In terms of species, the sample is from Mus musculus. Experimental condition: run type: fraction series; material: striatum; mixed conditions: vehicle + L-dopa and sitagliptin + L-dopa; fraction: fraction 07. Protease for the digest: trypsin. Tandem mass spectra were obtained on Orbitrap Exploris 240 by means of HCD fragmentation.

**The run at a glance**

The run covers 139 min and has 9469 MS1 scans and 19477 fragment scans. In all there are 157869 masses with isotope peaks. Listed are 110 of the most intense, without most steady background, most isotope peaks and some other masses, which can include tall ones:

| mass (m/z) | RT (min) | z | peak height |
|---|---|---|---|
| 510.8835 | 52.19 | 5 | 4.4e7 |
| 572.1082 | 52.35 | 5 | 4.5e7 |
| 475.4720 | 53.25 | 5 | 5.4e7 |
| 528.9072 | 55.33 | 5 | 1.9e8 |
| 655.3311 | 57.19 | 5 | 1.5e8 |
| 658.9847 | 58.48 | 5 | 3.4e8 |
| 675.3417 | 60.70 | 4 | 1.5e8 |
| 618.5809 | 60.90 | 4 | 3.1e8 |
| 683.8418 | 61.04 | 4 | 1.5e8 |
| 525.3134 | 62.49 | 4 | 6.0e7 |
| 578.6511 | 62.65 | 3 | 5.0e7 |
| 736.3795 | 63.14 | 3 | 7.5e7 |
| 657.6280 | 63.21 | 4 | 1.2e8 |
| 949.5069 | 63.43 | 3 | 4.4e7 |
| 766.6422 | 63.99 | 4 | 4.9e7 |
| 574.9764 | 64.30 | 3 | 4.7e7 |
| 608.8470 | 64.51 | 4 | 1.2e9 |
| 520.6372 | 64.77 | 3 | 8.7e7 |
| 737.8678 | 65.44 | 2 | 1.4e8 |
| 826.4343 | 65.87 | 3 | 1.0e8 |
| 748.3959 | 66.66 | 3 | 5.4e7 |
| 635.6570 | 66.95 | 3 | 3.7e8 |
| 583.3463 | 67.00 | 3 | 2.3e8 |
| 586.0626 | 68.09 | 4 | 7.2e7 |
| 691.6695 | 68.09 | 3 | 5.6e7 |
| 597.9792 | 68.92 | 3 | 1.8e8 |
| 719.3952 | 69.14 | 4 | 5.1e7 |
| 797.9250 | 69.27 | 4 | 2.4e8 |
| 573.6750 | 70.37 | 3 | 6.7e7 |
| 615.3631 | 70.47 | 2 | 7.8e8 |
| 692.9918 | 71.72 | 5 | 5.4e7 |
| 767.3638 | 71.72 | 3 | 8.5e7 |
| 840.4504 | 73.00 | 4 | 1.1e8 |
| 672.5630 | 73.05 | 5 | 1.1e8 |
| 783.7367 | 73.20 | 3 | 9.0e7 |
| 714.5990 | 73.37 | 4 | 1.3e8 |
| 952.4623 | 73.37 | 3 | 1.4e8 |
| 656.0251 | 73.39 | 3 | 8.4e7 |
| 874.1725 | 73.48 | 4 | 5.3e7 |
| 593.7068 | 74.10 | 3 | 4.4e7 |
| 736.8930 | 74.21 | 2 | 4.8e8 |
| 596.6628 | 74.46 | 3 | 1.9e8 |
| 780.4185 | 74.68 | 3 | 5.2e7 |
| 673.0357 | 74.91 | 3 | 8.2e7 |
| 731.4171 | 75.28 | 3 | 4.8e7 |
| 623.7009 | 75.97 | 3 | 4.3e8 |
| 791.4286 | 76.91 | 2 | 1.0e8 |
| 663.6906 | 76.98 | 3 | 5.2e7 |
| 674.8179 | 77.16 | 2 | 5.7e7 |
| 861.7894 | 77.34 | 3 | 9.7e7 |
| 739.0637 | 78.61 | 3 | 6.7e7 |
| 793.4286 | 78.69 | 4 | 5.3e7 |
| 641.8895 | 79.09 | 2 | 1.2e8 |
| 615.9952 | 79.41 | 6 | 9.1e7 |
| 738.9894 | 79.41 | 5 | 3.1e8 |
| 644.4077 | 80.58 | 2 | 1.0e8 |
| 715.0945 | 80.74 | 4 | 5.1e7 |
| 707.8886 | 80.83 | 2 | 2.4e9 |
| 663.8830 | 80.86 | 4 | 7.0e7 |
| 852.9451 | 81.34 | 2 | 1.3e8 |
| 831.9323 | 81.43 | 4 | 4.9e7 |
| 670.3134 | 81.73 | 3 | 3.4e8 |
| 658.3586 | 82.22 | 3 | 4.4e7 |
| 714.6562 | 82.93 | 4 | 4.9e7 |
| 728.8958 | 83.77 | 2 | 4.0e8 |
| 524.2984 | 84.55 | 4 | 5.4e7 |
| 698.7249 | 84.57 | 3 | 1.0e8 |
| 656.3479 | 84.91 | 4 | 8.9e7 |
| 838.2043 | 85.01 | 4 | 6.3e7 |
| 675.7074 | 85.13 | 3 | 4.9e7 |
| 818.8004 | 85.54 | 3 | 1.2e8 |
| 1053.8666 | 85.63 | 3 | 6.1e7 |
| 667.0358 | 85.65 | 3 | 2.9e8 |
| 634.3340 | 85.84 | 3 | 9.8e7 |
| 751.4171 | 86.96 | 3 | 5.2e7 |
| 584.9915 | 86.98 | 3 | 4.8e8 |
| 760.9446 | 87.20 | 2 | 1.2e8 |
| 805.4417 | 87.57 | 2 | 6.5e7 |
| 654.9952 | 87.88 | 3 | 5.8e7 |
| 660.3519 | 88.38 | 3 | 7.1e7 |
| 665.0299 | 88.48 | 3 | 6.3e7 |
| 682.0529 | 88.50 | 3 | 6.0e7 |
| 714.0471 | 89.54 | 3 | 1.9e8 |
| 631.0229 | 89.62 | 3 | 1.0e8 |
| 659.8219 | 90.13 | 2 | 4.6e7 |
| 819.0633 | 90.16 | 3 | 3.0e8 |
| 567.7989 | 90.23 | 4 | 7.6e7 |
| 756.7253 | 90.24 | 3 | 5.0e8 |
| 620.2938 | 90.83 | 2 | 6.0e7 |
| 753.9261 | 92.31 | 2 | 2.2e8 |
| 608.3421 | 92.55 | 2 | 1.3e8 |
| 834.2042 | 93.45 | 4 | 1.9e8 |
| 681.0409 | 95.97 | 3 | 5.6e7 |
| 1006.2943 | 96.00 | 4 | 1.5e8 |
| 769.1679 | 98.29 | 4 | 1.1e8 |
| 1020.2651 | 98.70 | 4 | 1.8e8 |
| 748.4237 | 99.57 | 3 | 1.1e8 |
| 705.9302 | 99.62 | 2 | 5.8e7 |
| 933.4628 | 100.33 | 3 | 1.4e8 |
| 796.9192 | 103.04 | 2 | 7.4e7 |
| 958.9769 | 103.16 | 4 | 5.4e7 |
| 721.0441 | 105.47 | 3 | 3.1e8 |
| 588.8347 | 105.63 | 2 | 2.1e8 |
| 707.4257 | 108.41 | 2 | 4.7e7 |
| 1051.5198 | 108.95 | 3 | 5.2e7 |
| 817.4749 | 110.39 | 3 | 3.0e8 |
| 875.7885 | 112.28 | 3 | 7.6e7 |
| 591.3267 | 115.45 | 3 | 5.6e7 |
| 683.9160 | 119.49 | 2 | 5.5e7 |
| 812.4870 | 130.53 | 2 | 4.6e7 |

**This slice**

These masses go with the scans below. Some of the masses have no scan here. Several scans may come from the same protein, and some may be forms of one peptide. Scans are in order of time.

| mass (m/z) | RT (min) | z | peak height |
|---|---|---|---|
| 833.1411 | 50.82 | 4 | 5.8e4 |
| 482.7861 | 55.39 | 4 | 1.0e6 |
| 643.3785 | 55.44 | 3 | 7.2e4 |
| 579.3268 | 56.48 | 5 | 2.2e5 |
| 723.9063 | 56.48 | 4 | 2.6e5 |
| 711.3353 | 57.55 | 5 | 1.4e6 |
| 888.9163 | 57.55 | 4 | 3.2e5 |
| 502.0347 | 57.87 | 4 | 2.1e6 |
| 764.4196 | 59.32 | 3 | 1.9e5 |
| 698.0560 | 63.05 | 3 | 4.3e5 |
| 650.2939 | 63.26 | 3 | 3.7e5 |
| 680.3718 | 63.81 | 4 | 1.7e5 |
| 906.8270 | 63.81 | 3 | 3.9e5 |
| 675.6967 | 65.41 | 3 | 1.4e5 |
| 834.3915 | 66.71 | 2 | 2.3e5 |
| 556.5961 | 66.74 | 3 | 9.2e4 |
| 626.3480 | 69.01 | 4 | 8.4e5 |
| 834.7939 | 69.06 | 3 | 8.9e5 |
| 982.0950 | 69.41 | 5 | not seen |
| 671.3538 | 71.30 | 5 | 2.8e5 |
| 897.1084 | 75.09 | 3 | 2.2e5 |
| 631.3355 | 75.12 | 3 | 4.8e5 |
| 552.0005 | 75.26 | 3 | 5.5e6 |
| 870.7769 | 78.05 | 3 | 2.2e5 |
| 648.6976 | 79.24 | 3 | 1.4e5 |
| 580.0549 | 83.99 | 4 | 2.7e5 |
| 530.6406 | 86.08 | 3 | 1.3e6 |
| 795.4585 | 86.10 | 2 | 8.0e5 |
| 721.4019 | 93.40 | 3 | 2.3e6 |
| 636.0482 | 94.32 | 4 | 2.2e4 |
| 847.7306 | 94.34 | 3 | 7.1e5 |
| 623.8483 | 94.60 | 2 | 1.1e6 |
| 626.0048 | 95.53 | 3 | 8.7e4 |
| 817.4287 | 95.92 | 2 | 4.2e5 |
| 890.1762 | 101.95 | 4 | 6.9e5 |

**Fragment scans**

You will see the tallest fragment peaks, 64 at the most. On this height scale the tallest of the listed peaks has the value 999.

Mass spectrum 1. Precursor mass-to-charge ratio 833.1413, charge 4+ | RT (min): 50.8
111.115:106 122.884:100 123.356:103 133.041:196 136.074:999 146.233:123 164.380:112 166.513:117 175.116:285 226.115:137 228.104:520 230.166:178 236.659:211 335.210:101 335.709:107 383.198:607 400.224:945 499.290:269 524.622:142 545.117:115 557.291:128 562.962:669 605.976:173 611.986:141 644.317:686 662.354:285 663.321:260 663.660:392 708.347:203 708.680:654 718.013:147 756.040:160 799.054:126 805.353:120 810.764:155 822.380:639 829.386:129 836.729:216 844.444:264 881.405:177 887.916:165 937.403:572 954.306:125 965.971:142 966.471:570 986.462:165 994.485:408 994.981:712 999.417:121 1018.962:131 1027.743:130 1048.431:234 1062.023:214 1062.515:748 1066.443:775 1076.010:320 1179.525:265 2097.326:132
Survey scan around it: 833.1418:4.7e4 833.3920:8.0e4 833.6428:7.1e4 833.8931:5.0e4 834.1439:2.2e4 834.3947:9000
Top hit: [+229.1629]-RNPTC[+57.0215]LGK[+229.1629]GEDEDGYIEDC[+57.0215]YVPQR
How sure: very strong, 99%
Lower-ranked matches: none
Protein: Microtubule-actin cross-linking factor 1, isoforms 6/7 (Macf1, Q69ZZ9)
Ion assignments:
175.116 → y1
400.224 → y3
499.290 → y4
662.354 → y5
822.380 → y6
937.403 → y7
1066.443 → y8
1179.525 → y9
524.622 → b10^3+
562.962 → b11^3+
605.976 → b12^3+
965.971 → b13^2+
644.317 → b13^3+
994.485 → b14^2+
663.321 → b14^3+
1076.010 → b15^2+
836.729 → b18^3+
383.198 → y3-NH3
805.353 → y6-NH3
1048.431 → y8-H2O
226.115 → int PQ
133.041 → Imm-C(cam)
136.074 → Imm-Y
230.166 → whole tag
663.660 → b14^3+ iso1
994.981 → b14^2+ iso1

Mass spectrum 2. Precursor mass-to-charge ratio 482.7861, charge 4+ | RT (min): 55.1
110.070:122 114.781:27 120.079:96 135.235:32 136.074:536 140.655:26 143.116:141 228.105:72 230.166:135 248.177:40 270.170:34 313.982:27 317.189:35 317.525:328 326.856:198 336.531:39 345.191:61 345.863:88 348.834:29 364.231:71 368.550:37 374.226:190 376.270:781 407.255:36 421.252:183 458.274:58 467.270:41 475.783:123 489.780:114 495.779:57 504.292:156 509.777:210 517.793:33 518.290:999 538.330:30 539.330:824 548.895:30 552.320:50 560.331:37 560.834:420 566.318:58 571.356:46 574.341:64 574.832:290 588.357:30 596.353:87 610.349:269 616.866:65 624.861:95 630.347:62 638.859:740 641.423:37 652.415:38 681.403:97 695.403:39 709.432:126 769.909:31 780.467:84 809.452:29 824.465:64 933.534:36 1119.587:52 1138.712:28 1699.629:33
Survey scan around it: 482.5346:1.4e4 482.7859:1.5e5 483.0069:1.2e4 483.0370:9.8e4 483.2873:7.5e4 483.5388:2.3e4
Top hit: [+229.1629]-DLLRNHGIAGLYK[+229.1629]
How sure: very strong, 99%
Lower-ranked matches: none
Protein: Mitochondrial glutamate carrier 1 (Slc25a22, Q9D6M3)
Ion assignments:
376.270 → y1
539.330 → y2
270.170 → y2^2+
652.415 → y3
709.432 → y4
780.467 → y5
345.191 → b1
458.274 → b2
571.356 → b3
364.231 → b4^2+
421.252 → b5^2+
489.780 → b6^2+
326.856 → b6^3+
518.290 → b7^2+
345.863 → b7^3+
574.832 → b8^2+
610.349 → b9^2+
638.859 → b10^2+
695.403 → b11^2+
824.465 → b5-NH3
509.777 → b7-NH3^2+
566.318 → b8-NH3^2+
630.347 → b10-NH3^2+
110.070 → Imm-H
136.074 → Imm-Y
230.166 → whole tag

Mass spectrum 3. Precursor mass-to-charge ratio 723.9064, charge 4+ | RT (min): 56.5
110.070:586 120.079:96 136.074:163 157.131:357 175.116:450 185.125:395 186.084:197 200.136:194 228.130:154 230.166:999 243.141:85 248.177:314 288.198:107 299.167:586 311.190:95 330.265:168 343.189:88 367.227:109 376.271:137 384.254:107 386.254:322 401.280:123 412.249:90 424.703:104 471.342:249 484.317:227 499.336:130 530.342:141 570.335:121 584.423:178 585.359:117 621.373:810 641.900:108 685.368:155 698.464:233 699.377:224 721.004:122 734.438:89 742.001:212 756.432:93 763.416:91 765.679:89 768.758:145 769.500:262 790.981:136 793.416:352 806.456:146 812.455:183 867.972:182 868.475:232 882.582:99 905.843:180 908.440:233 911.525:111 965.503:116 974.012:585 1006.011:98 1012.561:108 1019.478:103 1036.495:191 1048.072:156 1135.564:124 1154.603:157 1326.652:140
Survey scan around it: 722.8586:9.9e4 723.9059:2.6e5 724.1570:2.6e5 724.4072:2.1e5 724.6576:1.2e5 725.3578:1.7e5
Top hit: IANLLK[+229.1629]PDK[+229.1629]EIVQDGDHM[+15.9949]IIR
How sure: strong, 85%
Lower-ranked matches: none
Protein: Retinol-binding protein 1 (Rbp1, Q00915)
Ion assignments:
175.116 → y1
288.198 → y2
401.280 → y3
685.368 → y5
343.189 → y5^2+
1006.011 → y15^2+
185.125 → b2
299.167 → b3
412.249 → b4
882.582 → b6
790.981 → b10^2+
384.254 → y3-NH3
484.317 → y4-CH4SO
621.373 → y5-CH4SO
311.190 → y5-CH4SO^2+
793.416 → y7-CH4SO
908.440 → y8-CH4SO
1036.495 → y9-CH4SO
1135.564 → y10-CH4SO
974.012 → y15-CH4SO^2+
157.131 → a2
570.335 → int K[+229.1629]PD
584.423 → int LLK[+229.1629]
698.464 → int NLLK[+229.1629]
699.377 → int PDK[+229.1629]E
812.455 → int PDK[+229.1629]EI
911.525 → int PDK[+229.1629]EIV
110.070 → Imm-H
230.166 → whole tag

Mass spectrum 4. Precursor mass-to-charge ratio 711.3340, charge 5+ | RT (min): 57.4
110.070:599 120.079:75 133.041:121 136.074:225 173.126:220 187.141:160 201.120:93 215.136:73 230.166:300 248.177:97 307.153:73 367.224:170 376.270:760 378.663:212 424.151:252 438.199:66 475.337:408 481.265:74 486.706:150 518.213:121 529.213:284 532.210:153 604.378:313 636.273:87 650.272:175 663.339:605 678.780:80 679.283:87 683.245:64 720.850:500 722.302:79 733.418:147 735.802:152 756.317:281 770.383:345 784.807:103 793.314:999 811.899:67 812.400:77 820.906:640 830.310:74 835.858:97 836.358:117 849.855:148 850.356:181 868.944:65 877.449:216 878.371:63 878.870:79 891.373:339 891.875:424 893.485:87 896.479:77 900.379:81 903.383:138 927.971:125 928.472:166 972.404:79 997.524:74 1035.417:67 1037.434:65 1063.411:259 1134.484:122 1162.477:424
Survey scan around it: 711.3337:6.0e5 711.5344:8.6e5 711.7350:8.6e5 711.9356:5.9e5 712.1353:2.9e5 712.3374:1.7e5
Top hit: [+229.1629]-HNC[+57.0215]DFC[+57.0215]VHGNDITLTVDGRDTYEEVK[+229.1629]
How sure: very strong, 99%
Lower-ranked matches: none
Protein: Ethanolamine-phosphate cytidylyltransferase (Pcyt2, Q922E4)
Ion assignments:
376.270 → y1
475.337 → y2
604.378 → y3
733.418 → y4
896.479 → y5
997.524 → y6
663.339 → y9^2+
720.850 → y10^2+
770.383 → y11^2+
820.906 → y12^2+
877.449 → y13^2+
927.971 → y14^2+
367.224 → b1
481.265 → b2
756.317 → b4
378.663 → b4^2+
903.383 → b5
1063.411 → b6
532.210 → b6^2+
1162.477 → b7
650.272 → b8^2+
678.780 → b9^2+
735.802 → b10^2+
793.314 → b11^2+
529.213 → b11^3+
849.855 → b12^2+
900.379 → b13^2+
811.899 → y12-H2O^2+
812.400 → y12-NH3^2+
784.807 → b11-NH3^2+
891.373 → b13-H2O^2+
1134.484 → b18-NH3^2+
1035.417 → a6
173.126 → int TV-CO
187.141 → int IT-CO
201.120 → int TV
215.136 → int IT
424.151 → int HGND
110.070 → Imm-H
120.079 → Imm-F
133.041 → Imm-C(cam)
136.074 → Imm-Y
230.166 → whole tag
679.283 → b9^2+ iso1
850.356 → b12^2+ iso1
891.875 → b13-H2O^2+ iso1
928.472 → y14^2+ iso1

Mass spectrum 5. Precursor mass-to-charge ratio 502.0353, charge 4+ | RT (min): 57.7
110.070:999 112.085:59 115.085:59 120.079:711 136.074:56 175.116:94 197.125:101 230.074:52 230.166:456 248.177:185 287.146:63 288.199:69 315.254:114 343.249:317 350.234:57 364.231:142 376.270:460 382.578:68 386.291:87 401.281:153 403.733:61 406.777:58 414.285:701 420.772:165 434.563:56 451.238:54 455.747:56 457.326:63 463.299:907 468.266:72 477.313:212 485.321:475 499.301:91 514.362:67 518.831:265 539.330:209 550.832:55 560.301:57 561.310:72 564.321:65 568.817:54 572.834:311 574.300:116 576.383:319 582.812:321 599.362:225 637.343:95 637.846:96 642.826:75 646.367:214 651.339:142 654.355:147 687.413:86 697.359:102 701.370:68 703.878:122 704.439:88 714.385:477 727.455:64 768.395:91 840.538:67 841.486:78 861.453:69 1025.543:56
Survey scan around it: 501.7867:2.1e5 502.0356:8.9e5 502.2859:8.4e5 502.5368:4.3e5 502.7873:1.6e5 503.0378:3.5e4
Top hit: [+229.1629]-LAANDFFRHQLSK[+229.1629]
How sure: very strong, 99%
Lower-ranked matches: none
Protein: Mitochondrial glutamate carrier 1 (Slc25a22, Q9D6M3)
Ion assignments:
376.270 → y1
463.299 → y2
576.383 → y3
704.439 → y4
499.301 → y6^2+
572.834 → y7^2+
646.367 → y8^2+
703.878 → y9^2+
343.249 → b1
414.285 → b2
485.321 → b3
599.362 → b4
714.385 → b5
861.453 → b6
582.812 → b8^2+
651.339 → b9^2+
434.563 → b9^3+
687.413 → y4-NH3
564.321 → y7-NH3^2+
697.359 → b5-NH3
574.300 → b8-NH3^2+
642.826 → b9-NH3^2+
315.254 → a1
386.291 → a2
457.326 → a3
230.074 → int ND
451.238 → int FFR
110.070 → Imm-H
112.085 → Imm-R-NH3
120.079 → Imm-F
230.166 → whole tag

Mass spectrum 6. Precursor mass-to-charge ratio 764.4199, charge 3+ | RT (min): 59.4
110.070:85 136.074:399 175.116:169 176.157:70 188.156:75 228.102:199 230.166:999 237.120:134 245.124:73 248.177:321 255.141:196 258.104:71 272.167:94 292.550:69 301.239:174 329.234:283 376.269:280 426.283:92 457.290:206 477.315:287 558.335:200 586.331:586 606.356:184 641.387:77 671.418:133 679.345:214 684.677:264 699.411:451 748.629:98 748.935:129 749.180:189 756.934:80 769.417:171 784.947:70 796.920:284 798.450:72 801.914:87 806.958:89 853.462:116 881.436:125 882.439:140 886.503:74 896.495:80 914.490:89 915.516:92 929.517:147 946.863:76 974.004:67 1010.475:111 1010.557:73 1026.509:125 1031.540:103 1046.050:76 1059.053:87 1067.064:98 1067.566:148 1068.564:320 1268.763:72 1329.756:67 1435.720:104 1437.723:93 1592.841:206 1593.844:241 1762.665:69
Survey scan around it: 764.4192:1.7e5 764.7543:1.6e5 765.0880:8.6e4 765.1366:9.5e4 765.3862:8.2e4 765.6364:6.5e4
Top hit: [+229.1629]-VQEIPQK[+229.1629]ETTPFYPR
How sure: very strong, 99%
Lower-ranked matches: none
Protein: GDP-mannose 4,6 dehydratase (Gmds, Q8K0C9)
Ion assignments:
175.116 → y1
272.167 → y2
679.345 → y5
881.436 → y7
1010.475 → y8
1592.841 → y11
796.920 → y11^2+
853.462 → y12^2+
329.234 → b1
457.290 → b2
586.331 → b3
699.411 → b4
641.387 → b7^2+
806.958 → b10^2+
1010.557 → b13^2+
255.141 → y2-NH3
798.450 → b10-NH3^2+
301.239 → a1
558.335 → a3
671.418 → a4
136.074 → Imm-Y
230.166 → whole tag
882.439 → y7 iso1
1593.844 → y11 iso1

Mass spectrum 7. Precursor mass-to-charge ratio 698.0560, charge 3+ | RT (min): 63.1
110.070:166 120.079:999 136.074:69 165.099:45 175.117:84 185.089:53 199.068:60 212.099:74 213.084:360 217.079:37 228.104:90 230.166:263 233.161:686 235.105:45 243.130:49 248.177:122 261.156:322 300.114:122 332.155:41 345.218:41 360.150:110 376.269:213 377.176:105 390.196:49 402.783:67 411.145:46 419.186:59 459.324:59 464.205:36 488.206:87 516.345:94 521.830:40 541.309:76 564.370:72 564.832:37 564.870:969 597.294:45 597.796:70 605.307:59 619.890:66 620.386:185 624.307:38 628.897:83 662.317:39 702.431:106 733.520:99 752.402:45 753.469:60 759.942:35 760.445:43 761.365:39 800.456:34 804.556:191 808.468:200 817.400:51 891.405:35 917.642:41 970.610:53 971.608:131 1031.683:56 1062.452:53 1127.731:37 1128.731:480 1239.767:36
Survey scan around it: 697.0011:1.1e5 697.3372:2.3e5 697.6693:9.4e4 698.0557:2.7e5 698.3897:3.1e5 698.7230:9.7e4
Top hit: [+229.1629]-C[+57.0215]AENLFPSPNK[+229.1629]K[+229.1629]
How sure: strong, 85%
Lower-ranked matches: none
Protein: N-acetyltransferase ESCO2 (Esco2, Q8CIB9)
Ion assignments:
376.269 → y1
733.520 → y2
1128.731 → y6
564.870 → y6^2+
390.196 → b1
817.400 → b5
332.155 → int FPS
120.079 → Imm-F
230.166 → whole tag

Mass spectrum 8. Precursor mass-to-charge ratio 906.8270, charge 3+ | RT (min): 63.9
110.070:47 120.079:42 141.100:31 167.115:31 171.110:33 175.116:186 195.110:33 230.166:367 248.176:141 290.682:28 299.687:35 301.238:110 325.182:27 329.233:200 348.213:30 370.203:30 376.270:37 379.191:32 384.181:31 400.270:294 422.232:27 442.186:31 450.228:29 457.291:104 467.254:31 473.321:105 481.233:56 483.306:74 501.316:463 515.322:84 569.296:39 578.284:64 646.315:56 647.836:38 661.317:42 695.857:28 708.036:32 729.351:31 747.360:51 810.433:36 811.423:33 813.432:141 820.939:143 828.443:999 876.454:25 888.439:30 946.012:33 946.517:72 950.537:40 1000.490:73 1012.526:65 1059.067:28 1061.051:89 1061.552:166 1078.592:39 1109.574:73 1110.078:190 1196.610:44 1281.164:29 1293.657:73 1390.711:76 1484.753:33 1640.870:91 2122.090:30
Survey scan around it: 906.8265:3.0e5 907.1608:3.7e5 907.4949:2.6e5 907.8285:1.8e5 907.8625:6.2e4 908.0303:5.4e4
Top hit: [+229.1629]-VATPPPSAQPWK[+229.1629]GDPSEQLVR
How sure: very strong, 99%
Lower-ranked matches: none
Protein: Tensin-2 (Tns2, Q8CGB6)
Ion assignments:
175.116 → y1
515.322 → y4
828.443 → y7
1000.490 → y9
1640.870 → y12
820.939 → y12^2+
1012.526 → y16^2+
1061.051 → y17^2+
1109.574 → y18^2+
329.233 → b1
400.270 → b2
501.316 → b3
950.537 → b8
1078.592 → b9
946.012 → b14^2+
810.433 → y7-H2O
811.423 → y7-NH3
876.454 → y13-NH3^2+
483.306 → b3-H2O
301.238 → a1
473.321 → a3
167.115 → int PP-CO
195.110 → int PP
379.191 → int PPPS
384.181 → int PSAQ
442.186 → int PSEQ
450.228 → int PPPSA
481.233 → int PPSAQ
578.284 → int PPPSAQ
813.432 → int PWK[+229.1629]GD
230.166 → whole tag
946.517 → b14^2+ iso1
1061.552 → y17^2+ iso1
1110.078 → y18^2+ iso1

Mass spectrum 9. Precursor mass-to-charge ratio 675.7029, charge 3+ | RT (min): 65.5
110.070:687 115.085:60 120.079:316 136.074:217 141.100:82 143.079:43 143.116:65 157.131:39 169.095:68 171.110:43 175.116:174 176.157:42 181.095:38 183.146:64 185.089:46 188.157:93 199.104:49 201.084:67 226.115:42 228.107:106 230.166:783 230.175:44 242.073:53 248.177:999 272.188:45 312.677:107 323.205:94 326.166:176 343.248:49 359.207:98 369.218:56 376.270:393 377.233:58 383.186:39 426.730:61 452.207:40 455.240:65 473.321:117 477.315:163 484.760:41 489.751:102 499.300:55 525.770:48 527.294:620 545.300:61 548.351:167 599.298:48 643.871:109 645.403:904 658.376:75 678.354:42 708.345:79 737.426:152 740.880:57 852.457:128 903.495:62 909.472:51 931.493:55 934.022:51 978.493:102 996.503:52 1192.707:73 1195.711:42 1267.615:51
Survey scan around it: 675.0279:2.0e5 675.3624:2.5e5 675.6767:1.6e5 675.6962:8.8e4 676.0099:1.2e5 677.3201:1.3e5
Top hit: [+229.1629]-EPAPLN[+0.9840]GSAAELPATK[+229.1629]
How sure: very strong, 99%
Lower-ranked matches: none
Protein: Paralemmin-1 (Palm, Q9Z0P4)
Ion assignments:
376.270 → y1
477.315 → y2
548.351 → y3
645.403 → y4
323.205 → y4^2+
359.207 → b1
527.294 → b3
737.426 → b5
852.457 → b6
909.472 → b7
996.503 → b8
1267.615 → b11
978.493 → b8-H2O
499.300 → a3
326.166 → int PLN[+0.9840]
383.186 → int PLN[+0.9840]G
230.166 → whole tag

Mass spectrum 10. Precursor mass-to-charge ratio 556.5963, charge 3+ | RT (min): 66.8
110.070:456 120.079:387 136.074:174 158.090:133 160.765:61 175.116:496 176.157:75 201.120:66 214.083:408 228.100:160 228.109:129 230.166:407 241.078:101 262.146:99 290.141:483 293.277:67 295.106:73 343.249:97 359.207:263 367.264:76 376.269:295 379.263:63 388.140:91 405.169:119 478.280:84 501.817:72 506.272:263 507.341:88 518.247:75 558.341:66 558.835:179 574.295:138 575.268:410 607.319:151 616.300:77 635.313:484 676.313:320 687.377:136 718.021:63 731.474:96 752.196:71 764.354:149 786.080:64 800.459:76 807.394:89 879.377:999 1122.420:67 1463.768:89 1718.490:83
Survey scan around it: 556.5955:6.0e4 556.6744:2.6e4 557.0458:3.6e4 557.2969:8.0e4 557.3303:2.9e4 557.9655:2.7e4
Top hit: [+229.1629]-EFEEDLTGIDDR
How sure: very strong, 99%
Lower-ranked matches: none
Protein: Retinol-binding protein 1 (Rbp1, Q00915)
Ion assignments:
175.116 → y1
290.141 → y2
405.169 → y3
518.247 → y4
575.268 → y5
676.313 → y6
359.207 → b1
506.272 → b2
635.313 → b3
764.354 → b4
879.377 → b5
158.090 → y1-NH3
388.140 → y3-NH3
478.280 → a2
607.319 → a3
120.079 → Imm-F
230.166 → whole tag

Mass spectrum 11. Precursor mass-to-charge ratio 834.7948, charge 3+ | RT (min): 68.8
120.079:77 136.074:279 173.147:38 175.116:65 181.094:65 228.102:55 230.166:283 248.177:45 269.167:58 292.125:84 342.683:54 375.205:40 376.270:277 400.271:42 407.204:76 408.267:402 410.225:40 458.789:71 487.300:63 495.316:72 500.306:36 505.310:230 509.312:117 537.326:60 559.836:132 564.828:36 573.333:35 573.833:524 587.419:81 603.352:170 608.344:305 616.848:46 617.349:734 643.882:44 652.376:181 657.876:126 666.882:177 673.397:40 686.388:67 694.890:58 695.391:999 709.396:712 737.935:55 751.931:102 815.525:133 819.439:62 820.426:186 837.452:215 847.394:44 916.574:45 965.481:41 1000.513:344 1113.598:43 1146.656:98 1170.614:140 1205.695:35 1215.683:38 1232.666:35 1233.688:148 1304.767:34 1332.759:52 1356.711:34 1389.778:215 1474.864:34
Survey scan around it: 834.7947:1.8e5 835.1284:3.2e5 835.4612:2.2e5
Top hit: [+229.1629]-K[+229.1629]LDTTESVGIYQGFEK[+229.1629]
How sure: very strong, 99%
Lower-ranked matches: none
Protein: Protein kinase C delta type (Prkcd, P28867)
Ion assignments:
376.270 → y1
505.310 → y2
652.376 → y3
709.396 → y4
837.452 → y5
1000.513 → y6
1113.598 → y7
1170.614 → y8
1356.711 → y10
587.419 → b1
815.525 → b3
408.267 → b3^2+
916.574 → b4
458.789 → b4^2+
509.312 → b5^2+
1146.656 → b6
573.833 → b6^2+
1233.688 → b7
617.349 → b7^2+
1332.759 → b8
666.882 → b8^2+
1389.778 → b9
695.391 → b9^2+
751.931 → b10^2+
487.300 → y2-H2O
819.439 → y5-H2O
820.426 → y5-NH3
410.225 → y5-H2O^2+
500.306 → b5-H2O^2+
564.828 → b6-H2O^2+
1215.683 → b7-H2O
608.344 → b7-H2O^2+
657.876 → b8-H2O^2+
686.388 → b9-H2O^2+
1205.695 → a7
1304.767 → a8
292.125 → int YQ
120.079 → Imm-F
136.074 → Imm-Y
230.166 → whole tag

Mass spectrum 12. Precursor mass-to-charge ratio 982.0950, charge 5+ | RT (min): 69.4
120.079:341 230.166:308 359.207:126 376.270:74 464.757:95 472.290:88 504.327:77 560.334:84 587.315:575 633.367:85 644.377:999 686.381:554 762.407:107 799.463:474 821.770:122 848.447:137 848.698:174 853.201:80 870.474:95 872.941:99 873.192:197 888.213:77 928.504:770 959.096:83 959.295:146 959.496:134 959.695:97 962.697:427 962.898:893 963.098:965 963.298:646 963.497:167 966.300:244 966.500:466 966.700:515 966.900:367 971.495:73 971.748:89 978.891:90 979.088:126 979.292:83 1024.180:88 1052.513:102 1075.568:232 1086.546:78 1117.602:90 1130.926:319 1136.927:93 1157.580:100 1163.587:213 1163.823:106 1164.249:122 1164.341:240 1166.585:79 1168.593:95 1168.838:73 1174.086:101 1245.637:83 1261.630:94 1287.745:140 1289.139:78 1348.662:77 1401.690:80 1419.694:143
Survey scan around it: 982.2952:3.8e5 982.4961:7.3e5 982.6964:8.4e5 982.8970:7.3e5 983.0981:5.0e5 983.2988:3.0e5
Top hit: [+229.1629]-EIDVLEFGESAPAASK[+229.1629]ENSAAPSPGRPQSAS[+79.9663]PAK[+229.1629]EEQK[+229.1629]
How sure: moderate, 75%
Lower-ranked matches: [+229.1629]-EIDVLEFGESAPAASK[+229.1629]ENSAAPSPGRPQS[+79.9663]ASPAK[+229.1629]EEQK[+229.1629] - very weak, 15%; [+229.1629]-EIDVLEFGESAPAASK[+229.1629]ENSAAPS[+79.9663]PGRPQSASPAK[+229.1629]EEQK[+229.1629] - very weak, 5%
Protein: Paralemmin-1 (Palm, Q9Z0P4)
Ion assignments (best match):
376.270 → y1
504.327 → y2
633.367 → y3
762.407 → y4
560.334 → y5^2+
1287.745 → y7
644.377 → y7^2+
1166.585 → y17^2+
359.207 → b1
472.290 → b2
587.315 → b3
686.381 → b4
799.463 → b5
928.504 → b6
1075.568 → b7
1261.630 → b9
1348.662 → b10
1419.694 → b11
870.474 → y12-H3PO4^2+
1117.602 → y17-H3PO4^2+
1157.580 → y17-H2O^2+
1401.690 → b11-H2O
120.079 → Imm-F
230.166 → whole tag

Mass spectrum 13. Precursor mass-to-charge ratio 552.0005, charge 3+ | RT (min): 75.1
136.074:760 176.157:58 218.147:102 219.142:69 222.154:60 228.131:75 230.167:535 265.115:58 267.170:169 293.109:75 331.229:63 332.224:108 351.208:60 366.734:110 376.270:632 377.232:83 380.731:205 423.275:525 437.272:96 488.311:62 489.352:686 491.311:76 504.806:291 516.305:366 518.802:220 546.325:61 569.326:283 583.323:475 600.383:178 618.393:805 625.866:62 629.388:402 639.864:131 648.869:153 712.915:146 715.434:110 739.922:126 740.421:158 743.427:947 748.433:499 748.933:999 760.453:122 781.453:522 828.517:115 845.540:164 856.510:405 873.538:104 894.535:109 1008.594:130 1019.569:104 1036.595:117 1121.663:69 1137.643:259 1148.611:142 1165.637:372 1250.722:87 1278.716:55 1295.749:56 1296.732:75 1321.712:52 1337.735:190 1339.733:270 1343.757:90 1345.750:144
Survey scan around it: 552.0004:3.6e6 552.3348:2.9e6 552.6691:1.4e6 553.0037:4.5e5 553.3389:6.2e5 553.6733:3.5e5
Top hit: [+229.1629]-FRLNLYELK[+229.1629]
How sure: very strong, 99%
Lower-ranked matches: none
Protein: Proteasome subunit beta type-3 (Psmb3, Q9R1P1)
Ion assignments:
376.270 → y1
489.352 → y2
618.393 → y3
781.453 → y4
894.535 → y5
1121.663 → y7
377.232 → b1
267.170 → b2^2+
760.453 → b4
380.731 → b4^2+
873.538 → b5
437.272 → b5^2+
1036.595 → b6
518.802 → b6^2+
1165.637 → b7
583.323 → b7^2+
1278.716 → b8
639.864 → b8^2+
600.383 → y3-H2O
516.305 → b2-NH3
629.388 → b3-NH3
743.427 → b4-NH3
856.510 → b5-NH3
1019.569 → b6-NH3
1148.611 → b7-NH3
845.540 → a5
1137.643 → a7
1250.722 → a8
546.325 → prec-NH3^3+
228.131 → int LN
265.115 → int YE-CO
293.109 → int YE
136.074 → Imm-Y
230.167 → whole tag

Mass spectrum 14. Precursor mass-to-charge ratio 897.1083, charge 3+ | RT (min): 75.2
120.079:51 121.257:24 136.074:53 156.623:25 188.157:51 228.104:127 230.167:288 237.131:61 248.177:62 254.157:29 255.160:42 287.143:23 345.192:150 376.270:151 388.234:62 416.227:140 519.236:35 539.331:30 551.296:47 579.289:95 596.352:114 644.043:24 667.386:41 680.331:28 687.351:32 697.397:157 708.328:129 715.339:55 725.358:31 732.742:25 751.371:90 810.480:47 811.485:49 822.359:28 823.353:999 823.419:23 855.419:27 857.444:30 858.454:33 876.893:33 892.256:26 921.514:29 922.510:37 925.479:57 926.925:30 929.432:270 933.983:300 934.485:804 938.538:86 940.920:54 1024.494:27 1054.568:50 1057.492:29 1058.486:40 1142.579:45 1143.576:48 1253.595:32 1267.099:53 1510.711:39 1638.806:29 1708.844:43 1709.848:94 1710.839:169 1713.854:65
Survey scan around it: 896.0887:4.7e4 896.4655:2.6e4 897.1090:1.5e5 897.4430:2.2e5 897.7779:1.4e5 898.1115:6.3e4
Top hit: [+229.1629]-DAYEDPRFNAEVDQITGYK[+229.1629]
How sure: very strong, 99%
Lower-ranked matches: none
Protein: cGMP-specific 3',5'-cyclic phosphodiesterase (Pde5a, Q8CG03)
Ion assignments:
376.270 → y1
539.331 → y2
596.352 → y3
697.397 → y4
810.480 → y5
938.538 → y6
933.983 → y14^2+
345.192 → b1
416.227 → b2
579.289 → b3
708.328 → b4
823.353 → b5
921.514 → y6-NH3
725.358 → y11-NH3^2+
925.479 → y14-NH3^2+
1058.486 → b7-H2O
388.234 → a2
551.296 → a3
680.331 → a4
254.157 → int PR
715.339 → int PRFNAE
120.079 → Imm-F
136.074 → Imm-Y
230.167 → whole tag
811.485 → y5 iso1

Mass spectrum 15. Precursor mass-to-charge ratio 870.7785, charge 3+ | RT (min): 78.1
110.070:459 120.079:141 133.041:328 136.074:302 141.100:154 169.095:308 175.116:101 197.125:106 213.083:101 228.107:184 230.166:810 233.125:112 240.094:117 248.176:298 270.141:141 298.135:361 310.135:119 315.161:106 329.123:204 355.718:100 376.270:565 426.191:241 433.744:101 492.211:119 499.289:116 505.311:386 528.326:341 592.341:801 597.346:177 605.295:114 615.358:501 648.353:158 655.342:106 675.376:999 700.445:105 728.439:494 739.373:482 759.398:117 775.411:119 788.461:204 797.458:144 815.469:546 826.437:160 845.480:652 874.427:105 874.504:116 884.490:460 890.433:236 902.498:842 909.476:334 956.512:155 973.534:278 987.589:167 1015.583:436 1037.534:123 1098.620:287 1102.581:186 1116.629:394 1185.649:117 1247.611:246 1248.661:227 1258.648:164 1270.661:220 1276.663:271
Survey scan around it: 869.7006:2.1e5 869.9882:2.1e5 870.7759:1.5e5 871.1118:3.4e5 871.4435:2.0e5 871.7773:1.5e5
Top hit: [+229.1629]-IGQSLSSLTC[+57.0215]PAEQGIM[+15.9949]SEK[+229.1629]
How sure: very strong, 99%
Lower-ranked matches: none
Protein: Microtubule-actin cross-linking factor 1, isoforms 6/7 (Macf1, Q69ZZ9)
Ion assignments:
376.270 → y1
505.311 → y2
592.341 → y3
739.373 → y4
909.476 → y6
1037.534 → y7
528.326 → b3
615.358 → b4
728.439 → b5
815.469 → b6
902.498 → b7
1015.583 → b8
1116.629 → b9
1276.663 → b10
675.376 → y4-CH4SO
788.461 → y5-CH4SO
845.480 → y6-CH4SO
973.534 → y7-CH4SO
1102.581 → y8-CH4SO
1270.661 → y10-CH4SO
597.346 → b4-H2O
797.458 → b6-H2O
884.490 → b7-H2O
1098.620 → b9-H2O
1258.648 → b10-H2O
700.445 → a5
874.504 → a7
987.589 → a8
1248.661 → a10
141.100 → int PA-CO
169.095 → int PA
298.135 → int PAE
329.123 → int C[+57.0215]PA
426.191 → int PAEQ
133.041 → Imm-C(cam)
230.166 → whole tag

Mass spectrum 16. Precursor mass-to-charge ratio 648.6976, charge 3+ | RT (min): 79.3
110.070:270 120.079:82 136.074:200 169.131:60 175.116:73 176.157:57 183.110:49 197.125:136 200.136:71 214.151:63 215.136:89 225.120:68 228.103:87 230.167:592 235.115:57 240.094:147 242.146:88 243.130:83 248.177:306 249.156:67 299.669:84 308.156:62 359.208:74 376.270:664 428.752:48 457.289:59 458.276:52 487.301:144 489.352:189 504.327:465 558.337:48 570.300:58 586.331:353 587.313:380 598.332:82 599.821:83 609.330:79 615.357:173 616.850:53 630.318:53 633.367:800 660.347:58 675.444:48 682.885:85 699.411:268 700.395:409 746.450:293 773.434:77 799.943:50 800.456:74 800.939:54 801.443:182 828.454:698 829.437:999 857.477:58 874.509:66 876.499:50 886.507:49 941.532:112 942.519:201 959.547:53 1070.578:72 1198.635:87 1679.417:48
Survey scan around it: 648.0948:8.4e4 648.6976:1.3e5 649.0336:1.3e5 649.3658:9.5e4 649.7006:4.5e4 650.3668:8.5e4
Top hit: [+229.1629]-Q[+0.9840]VELELQQIEQK[+229.1629]
How sure: very strong, 98%
Lower-ranked matches: none
Protein: Vacuolar protein sorting-associated protein 52 homolog (Vps52, Q8C754)
Ion assignments:
376.270 → y1
504.327 → y2
633.367 → y3
746.450 → y4
874.509 → y5
359.208 → b1
458.276 → b2
587.313 → b3
700.395 → b4
829.437 → b5
942.519 → b6
1070.578 → b7
1198.635 → b8
487.301 → y2-NH3
615.357 → y3-H2O
857.477 → y5-NH3
428.752 → y5-H2O^2+
801.443 → a5
214.151 → int LQ-CO
215.136 → int EL-CO
225.120 → int EL-H2O
242.146 → int LQ
243.130 → int EL
230.167 → whole tag

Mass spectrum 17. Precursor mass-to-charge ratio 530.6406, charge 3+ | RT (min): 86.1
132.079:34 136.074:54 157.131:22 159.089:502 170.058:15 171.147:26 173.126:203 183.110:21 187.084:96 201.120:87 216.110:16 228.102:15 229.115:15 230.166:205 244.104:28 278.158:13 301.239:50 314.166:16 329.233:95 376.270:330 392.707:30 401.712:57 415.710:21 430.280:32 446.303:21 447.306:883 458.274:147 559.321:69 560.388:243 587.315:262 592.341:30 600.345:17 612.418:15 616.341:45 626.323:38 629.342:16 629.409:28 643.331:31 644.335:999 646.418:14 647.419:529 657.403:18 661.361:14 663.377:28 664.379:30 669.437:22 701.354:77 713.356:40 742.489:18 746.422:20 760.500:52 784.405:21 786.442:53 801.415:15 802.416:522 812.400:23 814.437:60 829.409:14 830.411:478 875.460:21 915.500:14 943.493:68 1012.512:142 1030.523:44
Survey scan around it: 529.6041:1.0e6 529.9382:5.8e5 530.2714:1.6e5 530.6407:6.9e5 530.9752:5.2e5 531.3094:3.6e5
Top hit: [+229.1629]-VEEGWLSLAK[+229.1629]
How sure: very strong, 99%
Lower-ranked matches: none
Protein: Vacuolar ATPase assembly protein VMA22 (Vma22, Q8VE99)
Ion assignments:
376.270 → y1
447.306 → y2
560.388 → y3
647.419 → y4
760.500 → y5
329.233 → b1
458.274 → b2
587.315 → b3
644.335 → b4
830.411 → b5
943.493 → b6
1030.523 → b7
629.409 → y4-H2O
742.489 → y5-H2O
626.323 → b4-H2O
812.400 → b5-H2O
1012.512 → b7-H2O
301.239 → a1
430.280 → a2
559.321 → a3
616.341 → a4
802.416 → a5
915.500 → a6
173.126 → int LS-CO
183.110 → int LS-H2O
201.120 → int LS
216.110 → int GW-CO
244.104 → int GW
159.089 → Imm-W
230.166 → whole tag

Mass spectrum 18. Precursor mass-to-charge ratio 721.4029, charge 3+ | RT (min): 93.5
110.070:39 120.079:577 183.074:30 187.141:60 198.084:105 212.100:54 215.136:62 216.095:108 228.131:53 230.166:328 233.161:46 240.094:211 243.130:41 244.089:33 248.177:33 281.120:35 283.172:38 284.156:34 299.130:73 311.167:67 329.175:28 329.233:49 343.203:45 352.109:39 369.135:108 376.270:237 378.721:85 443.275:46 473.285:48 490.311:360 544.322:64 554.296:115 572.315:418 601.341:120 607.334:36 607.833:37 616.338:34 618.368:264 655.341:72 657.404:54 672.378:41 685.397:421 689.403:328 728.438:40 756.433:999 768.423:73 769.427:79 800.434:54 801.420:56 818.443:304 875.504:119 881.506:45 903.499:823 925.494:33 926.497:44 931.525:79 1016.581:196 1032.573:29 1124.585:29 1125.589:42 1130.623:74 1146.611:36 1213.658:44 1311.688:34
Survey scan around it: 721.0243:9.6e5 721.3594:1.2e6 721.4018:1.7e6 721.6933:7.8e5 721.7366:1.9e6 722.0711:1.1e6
Top hit: [+229.1629]-VNEIAFINTLEAQNK[+229.1629]
How sure: very strong, 99%
Lower-ranked matches: none
Protein: S phase cyclin A-associated protein in the ER (Scaper, F8VQ70)
Ion assignments:
376.270 → y1
490.311 → y2
618.368 → y3
689.403 → y4
818.443 → y5
931.525 → y6
1032.573 → y7
1146.611 → y8
329.233 → b1
443.275 → b2
572.315 → b3
685.397 → b4
756.433 → b5
903.499 → b6
1016.581 → b7
1130.623 → b8
473.285 → y2-NH3
601.341 → y3-NH3
672.378 → y4-NH3
800.434 → y5-H2O
801.420 → y5-NH3
1213.658 → b9-H2O
544.322 → a3
657.404 → a4
728.438 → a5
875.504 → a6
187.141 → int TL-CO
198.084 → int NT-H2O
215.136 → int TL
216.095 → int NT
228.131 → int IN
243.130 → int EI
244.089 → int NE
311.167 → int INT-H2O
329.175 → int INT
120.079 → Imm-F
230.166 → whole tag

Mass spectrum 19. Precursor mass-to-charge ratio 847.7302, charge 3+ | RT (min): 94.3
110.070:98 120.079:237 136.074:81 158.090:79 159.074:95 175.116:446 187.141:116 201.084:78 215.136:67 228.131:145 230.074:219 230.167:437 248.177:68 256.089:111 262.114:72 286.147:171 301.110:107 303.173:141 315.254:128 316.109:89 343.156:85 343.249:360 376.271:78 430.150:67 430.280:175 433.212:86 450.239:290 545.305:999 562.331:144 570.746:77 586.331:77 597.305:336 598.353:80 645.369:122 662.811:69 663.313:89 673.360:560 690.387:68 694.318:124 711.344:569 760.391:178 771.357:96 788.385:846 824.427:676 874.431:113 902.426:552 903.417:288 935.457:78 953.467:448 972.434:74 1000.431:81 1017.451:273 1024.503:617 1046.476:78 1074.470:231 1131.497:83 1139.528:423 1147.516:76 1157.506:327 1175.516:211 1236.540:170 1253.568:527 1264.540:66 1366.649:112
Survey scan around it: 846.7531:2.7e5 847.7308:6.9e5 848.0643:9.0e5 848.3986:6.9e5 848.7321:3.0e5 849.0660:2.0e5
Top hit: [+229.1629]-ISDQDNDGTLNDAELNFFQR
How sure: very strong, 99%
Lower-ranked matches: none
Protein: Isoform 3 of Mitochondrial Rho GTPase 1 (Rhot1, Q8BG51-3) (or a close relative)
Ion assignments:
175.116 → y1
303.173 → y2
450.239 → y3
597.305 → y4
711.344 → y5
824.427 → y6
953.467 → y7
1024.503 → y8
1139.528 → y9
1253.568 → y10
1366.649 → y11
343.249 → b1
430.280 → b2
545.305 → b3
673.360 → b4
788.385 → b5
902.426 → b6
1017.451 → b7
1074.470 → b8
1175.516 → b9
158.090 → y1-NH3
286.147 → y2-NH3
433.212 → y3-NH3
694.318 → y5-NH3
935.457 → y7-H2O
1236.540 → y10-NH3
771.357 → b5-NH3
1000.431 → b7-NH3
1157.506 → b9-H2O
315.254 → a1
645.369 → a4
760.391 → a5
874.431 → a6
1046.476 → a8
1147.516 → a9
159.074 → int GT
187.141 → int TL-CO
201.084 → int AE
215.136 → int TL
228.131 → int LN
230.074 → int DN
262.114 → int NF
301.110 → int NDA
316.109 → int DAE
343.156 → int LND
430.150 → int NDAE
120.079 → Imm-F
230.167 → whole tag

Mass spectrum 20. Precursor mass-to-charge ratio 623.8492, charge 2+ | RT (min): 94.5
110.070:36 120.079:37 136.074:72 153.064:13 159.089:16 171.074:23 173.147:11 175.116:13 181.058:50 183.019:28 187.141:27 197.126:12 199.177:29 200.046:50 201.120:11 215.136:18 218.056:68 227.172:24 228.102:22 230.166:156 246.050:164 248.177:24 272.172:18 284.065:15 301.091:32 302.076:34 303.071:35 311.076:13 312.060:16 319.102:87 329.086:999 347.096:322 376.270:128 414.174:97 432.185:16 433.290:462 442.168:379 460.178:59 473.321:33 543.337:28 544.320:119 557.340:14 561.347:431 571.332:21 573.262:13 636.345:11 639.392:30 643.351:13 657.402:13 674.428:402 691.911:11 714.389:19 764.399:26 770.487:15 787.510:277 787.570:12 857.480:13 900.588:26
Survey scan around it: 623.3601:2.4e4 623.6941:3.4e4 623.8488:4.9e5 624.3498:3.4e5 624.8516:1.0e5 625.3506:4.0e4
Top hit: unknown

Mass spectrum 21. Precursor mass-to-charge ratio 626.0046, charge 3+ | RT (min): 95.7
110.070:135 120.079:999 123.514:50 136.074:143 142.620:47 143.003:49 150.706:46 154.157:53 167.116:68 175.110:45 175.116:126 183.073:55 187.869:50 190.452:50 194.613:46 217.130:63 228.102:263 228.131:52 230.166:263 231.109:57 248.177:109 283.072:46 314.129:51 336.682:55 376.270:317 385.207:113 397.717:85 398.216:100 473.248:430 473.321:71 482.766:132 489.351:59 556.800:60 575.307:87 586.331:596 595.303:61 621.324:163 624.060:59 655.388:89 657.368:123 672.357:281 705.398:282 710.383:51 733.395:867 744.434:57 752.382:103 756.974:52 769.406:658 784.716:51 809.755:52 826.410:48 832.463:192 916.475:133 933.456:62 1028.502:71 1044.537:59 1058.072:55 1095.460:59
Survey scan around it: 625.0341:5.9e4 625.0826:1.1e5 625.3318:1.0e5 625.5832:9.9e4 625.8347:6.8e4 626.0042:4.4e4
Top hit: [+229.1629]-AGDLFVQFPPSELAR
How sure: very strong, 99%
Lower-ranked matches: none
Protein: TBC1 domain family member 20 (Tbc1d20, Q9D9I4)
Ion assignments:
175.116 → y1
575.307 → y5
672.357 → y6
336.682 → y6^2+
769.406 → y7
385.207 → y7^2+
916.475 → y8
1044.537 → y9
473.248 → b3
586.331 → b4
733.395 → b5
832.463 → b6
752.382 → y7-NH3
705.398 → a5
228.131 → int VQ
314.129 → int PSE
595.303 → int PPSELA
120.079 → Imm-F
230.166 → whole tag

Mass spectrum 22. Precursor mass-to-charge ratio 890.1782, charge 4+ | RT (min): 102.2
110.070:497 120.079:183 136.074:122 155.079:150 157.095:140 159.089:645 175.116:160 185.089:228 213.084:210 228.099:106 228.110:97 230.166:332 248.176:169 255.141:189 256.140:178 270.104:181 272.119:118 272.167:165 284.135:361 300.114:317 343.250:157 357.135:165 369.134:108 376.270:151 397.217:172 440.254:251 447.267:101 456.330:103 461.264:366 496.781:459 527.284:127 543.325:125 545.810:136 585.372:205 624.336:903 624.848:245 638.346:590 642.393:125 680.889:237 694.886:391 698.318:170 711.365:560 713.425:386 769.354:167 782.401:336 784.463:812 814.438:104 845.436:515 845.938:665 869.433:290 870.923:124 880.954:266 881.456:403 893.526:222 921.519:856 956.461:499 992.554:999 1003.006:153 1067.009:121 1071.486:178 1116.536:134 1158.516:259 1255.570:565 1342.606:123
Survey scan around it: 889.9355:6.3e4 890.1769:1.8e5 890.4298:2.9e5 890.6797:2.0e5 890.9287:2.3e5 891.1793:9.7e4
Top hit: [+229.1629]-LLEQAHAPWLWDAWGPDSPSDSSASPSPAPR
How sure: very strong, 99%
Lower-ranked matches: none
Protein: Centriole, cilia and spindle-associated protein (Ccsap, Q8QZT2)
Ion assignments:
175.116 → y1
272.167 → y2
440.254 → y4
527.284 → y5
624.336 → y6
711.365 → y7
782.401 → y8
869.433 → y9
956.461 → y10
1071.486 → y11
1158.516 → y12
1255.570 → y13
1342.606 → y14
343.250 → b1
456.330 → b2
585.372 → b3
713.425 → b4
784.463 → b5
921.519 → b6
461.264 → b6^2+
992.554 → b7
496.781 → b7^2+
638.346 → b9^2+
694.886 → b10^2+
845.436 → b12^2+
880.954 → b13^2+
255.141 → y2-NH3
893.526 → a6
155.079 → int GP
157.095 → int SP-CO
185.089 → int SP
213.084 → int PD
256.140 → int PW-CO
270.104 → int GPD
272.119 → int SPS
284.135 → int PW
300.114 → int PDS
357.135 → int GPDS
397.217 → int PWL
698.318 → int PWLWD
769.354 → int PWLWDA
110.070 → Imm-H
159.089 → Imm-W
230.166 → whole tag
845.938 → b12^2+ iso1
881.456 → b13^2+ iso1

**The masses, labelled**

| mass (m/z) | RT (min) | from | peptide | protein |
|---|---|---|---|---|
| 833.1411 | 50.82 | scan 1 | [+229.1629]-RNPTC[+57.0215]LGK[+229.1629]GEDEDGYIEDC[+57.0215]YVPQR | Macf1 |
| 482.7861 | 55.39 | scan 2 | [+229.1629]-DLLRNHGIAGLYK[+229.1629] | Slc25a22 |
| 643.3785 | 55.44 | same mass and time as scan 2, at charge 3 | [+229.1629]-DLLRNHGIAGLYK[+229.1629] | Slc25a22 |
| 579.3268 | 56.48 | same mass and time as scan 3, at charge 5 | IANLLK[+229.1629]PDK[+229.1629]EIVQDGDHM[+15.9949]IIR | Rbp1 |
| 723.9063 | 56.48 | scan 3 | IANLLK[+229.1629]PDK[+229.1629]EIVQDGDHM[+15.9949]IIR | Rbp1 |
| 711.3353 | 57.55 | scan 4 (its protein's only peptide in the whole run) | [+229.1629]-HNC[+57.0215]DFC[+57.0215]VHGNDITLTVDGRDTYEEVK[+229.1629] | Pcyt2 (rests on one peptide) |
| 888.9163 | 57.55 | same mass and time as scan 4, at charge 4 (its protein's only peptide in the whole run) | [+229.1629]-HNC[+57.0215]DFC[+57.0215]VHGNDITLTVDGRDTYEEVK[+229.1629] | Pcyt2 (rests on one peptide) |
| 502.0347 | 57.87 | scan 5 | [+229.1629]-LAANDFFRHQLSK[+229.1629] | Slc25a22 |
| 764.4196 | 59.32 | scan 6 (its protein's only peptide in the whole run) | [+229.1629]-VQEIPQK[+229.1629]ETTPFYPR | Gmds (rests on one peptide) |
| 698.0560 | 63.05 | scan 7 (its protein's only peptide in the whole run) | [+229.1629]-C[+57.0215]AENLFPSPNK[+229.1629]K[+229.1629] | Esco2 (rests on one peptide) |
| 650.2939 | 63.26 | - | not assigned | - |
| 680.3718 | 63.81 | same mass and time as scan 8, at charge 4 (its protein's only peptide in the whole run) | [+229.1629]-VATPPPSAQPWK[+229.1629]GDPSEQLVR | Tns2 (rests on one peptide) |
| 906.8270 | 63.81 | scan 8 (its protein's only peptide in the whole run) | [+229.1629]-VATPPPSAQPWK[+229.1629]GDPSEQLVR | Tns2 (rests on one peptide) |
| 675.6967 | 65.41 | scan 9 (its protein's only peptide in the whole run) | [+229.1629]-EPAPLN[+0.9840]GSAAELPATK[+229.1629] | Palm (rests on one peptide) |
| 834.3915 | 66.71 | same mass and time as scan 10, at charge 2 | [+229.1629]-EFEEDLTGIDDR | Rbp1 |
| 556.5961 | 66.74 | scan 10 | [+229.1629]-EFEEDLTGIDDR | Rbp1 |
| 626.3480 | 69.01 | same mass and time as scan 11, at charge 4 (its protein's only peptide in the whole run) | [+229.1629]-K[+229.1629]LDTTESVGIYQGFEK[+229.1629] | Prkcd (rests on one peptide) |
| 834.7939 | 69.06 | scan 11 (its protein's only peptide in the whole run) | [+229.1629]-K[+229.1629]LDTTESVGIYQGFEK[+229.1629] | Prkcd (rests on one peptide) |
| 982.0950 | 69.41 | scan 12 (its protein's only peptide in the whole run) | [+229.1629]-EIDVLEFGESAPAASK[+229.1629]ENSAAPSPGRPQSAS[+79.9663]PAK[+229.1629]EEQK[+229.1629] (site uncertain) | Palm (rests on one peptide) |
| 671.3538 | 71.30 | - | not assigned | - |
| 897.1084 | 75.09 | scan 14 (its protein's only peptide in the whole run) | [+229.1629]-DAYEDPRFNAEVDQITGYK[+229.1629] | Pde5a (rests on one peptide) |
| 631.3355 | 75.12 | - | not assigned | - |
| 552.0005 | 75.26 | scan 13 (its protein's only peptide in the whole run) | [+229.1629]-FRLNLYELK[+229.1629] | Psmb3 (rests on one peptide) |
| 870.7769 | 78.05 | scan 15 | [+229.1629]-IGQSLSSLTC[+57.0215]PAEQGIM[+15.9949]SEK[+229.1629] | Macf1 |
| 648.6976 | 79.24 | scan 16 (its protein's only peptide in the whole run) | [+229.1629]-Q[+0.9840]VELELQQIEQK[+229.1629] | Vps52 (rests on one peptide) |
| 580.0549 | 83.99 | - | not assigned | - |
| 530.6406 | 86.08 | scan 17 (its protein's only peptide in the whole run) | [+229.1629]-VEEGWLSLAK[+229.1629] | Vma22 (rests on one peptide) |
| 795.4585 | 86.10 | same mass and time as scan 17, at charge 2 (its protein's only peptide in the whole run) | [+229.1629]-VEEGWLSLAK[+229.1629] | Vma22 (rests on one peptide) |
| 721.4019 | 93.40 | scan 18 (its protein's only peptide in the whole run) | [+229.1629]-VNEIAFINTLEAQNK[+229.1629] | Scaper (rests on one peptide) |
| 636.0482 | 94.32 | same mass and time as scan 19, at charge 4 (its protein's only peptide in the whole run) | [+229.1629]-ISDQDNDGTLNDAELNFFQR | Rhot1 (or a close relative) (rests on one peptide) |
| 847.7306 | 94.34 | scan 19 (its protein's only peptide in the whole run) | [+229.1629]-ISDQDNDGTLNDAELNFFQR | Rhot1 (or a close relative) (rests on one peptide) |
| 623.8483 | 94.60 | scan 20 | not assigned | - |
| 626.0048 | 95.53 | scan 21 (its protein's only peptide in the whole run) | [+229.1629]-AGDLFVQFPPSELAR | Tbc1d20 (rests on one peptide) |
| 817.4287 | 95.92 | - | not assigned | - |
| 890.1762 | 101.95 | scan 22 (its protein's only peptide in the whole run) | [+229.1629]-LLEQAHAPWLWDAWGPDSPSDSSASPSPAPR | Ccsap (rests on one peptide) |

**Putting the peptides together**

- Scans 1 and 15: 2 peptides of Microtubule-actin cross-linking factor 1, isoforms 6/7 (Macf1, Q69ZZ9). These scans cover residues 13-36 and 1329-1348 of its 3305 residues.
- Scans 2 and 5: 2 peptides of Mitochondrial glutamate carrier 1 (Slc25a22, Q9D6M3). These scans cover residues 84-96 and 176-188 of its 323 residues.
- Scans 3 and 10: 2 peptides of Retinol-binding protein 1 (Rbp1, Q00915). These scans cover residues 33-53 and 70-81 of its 135 residues.
- Scans 9 and 12: 2 peptides of Paralemmin-1 (Palm, Q9Z0P4). These scans cover residues 94-131 and 338-353 of its 383 residues.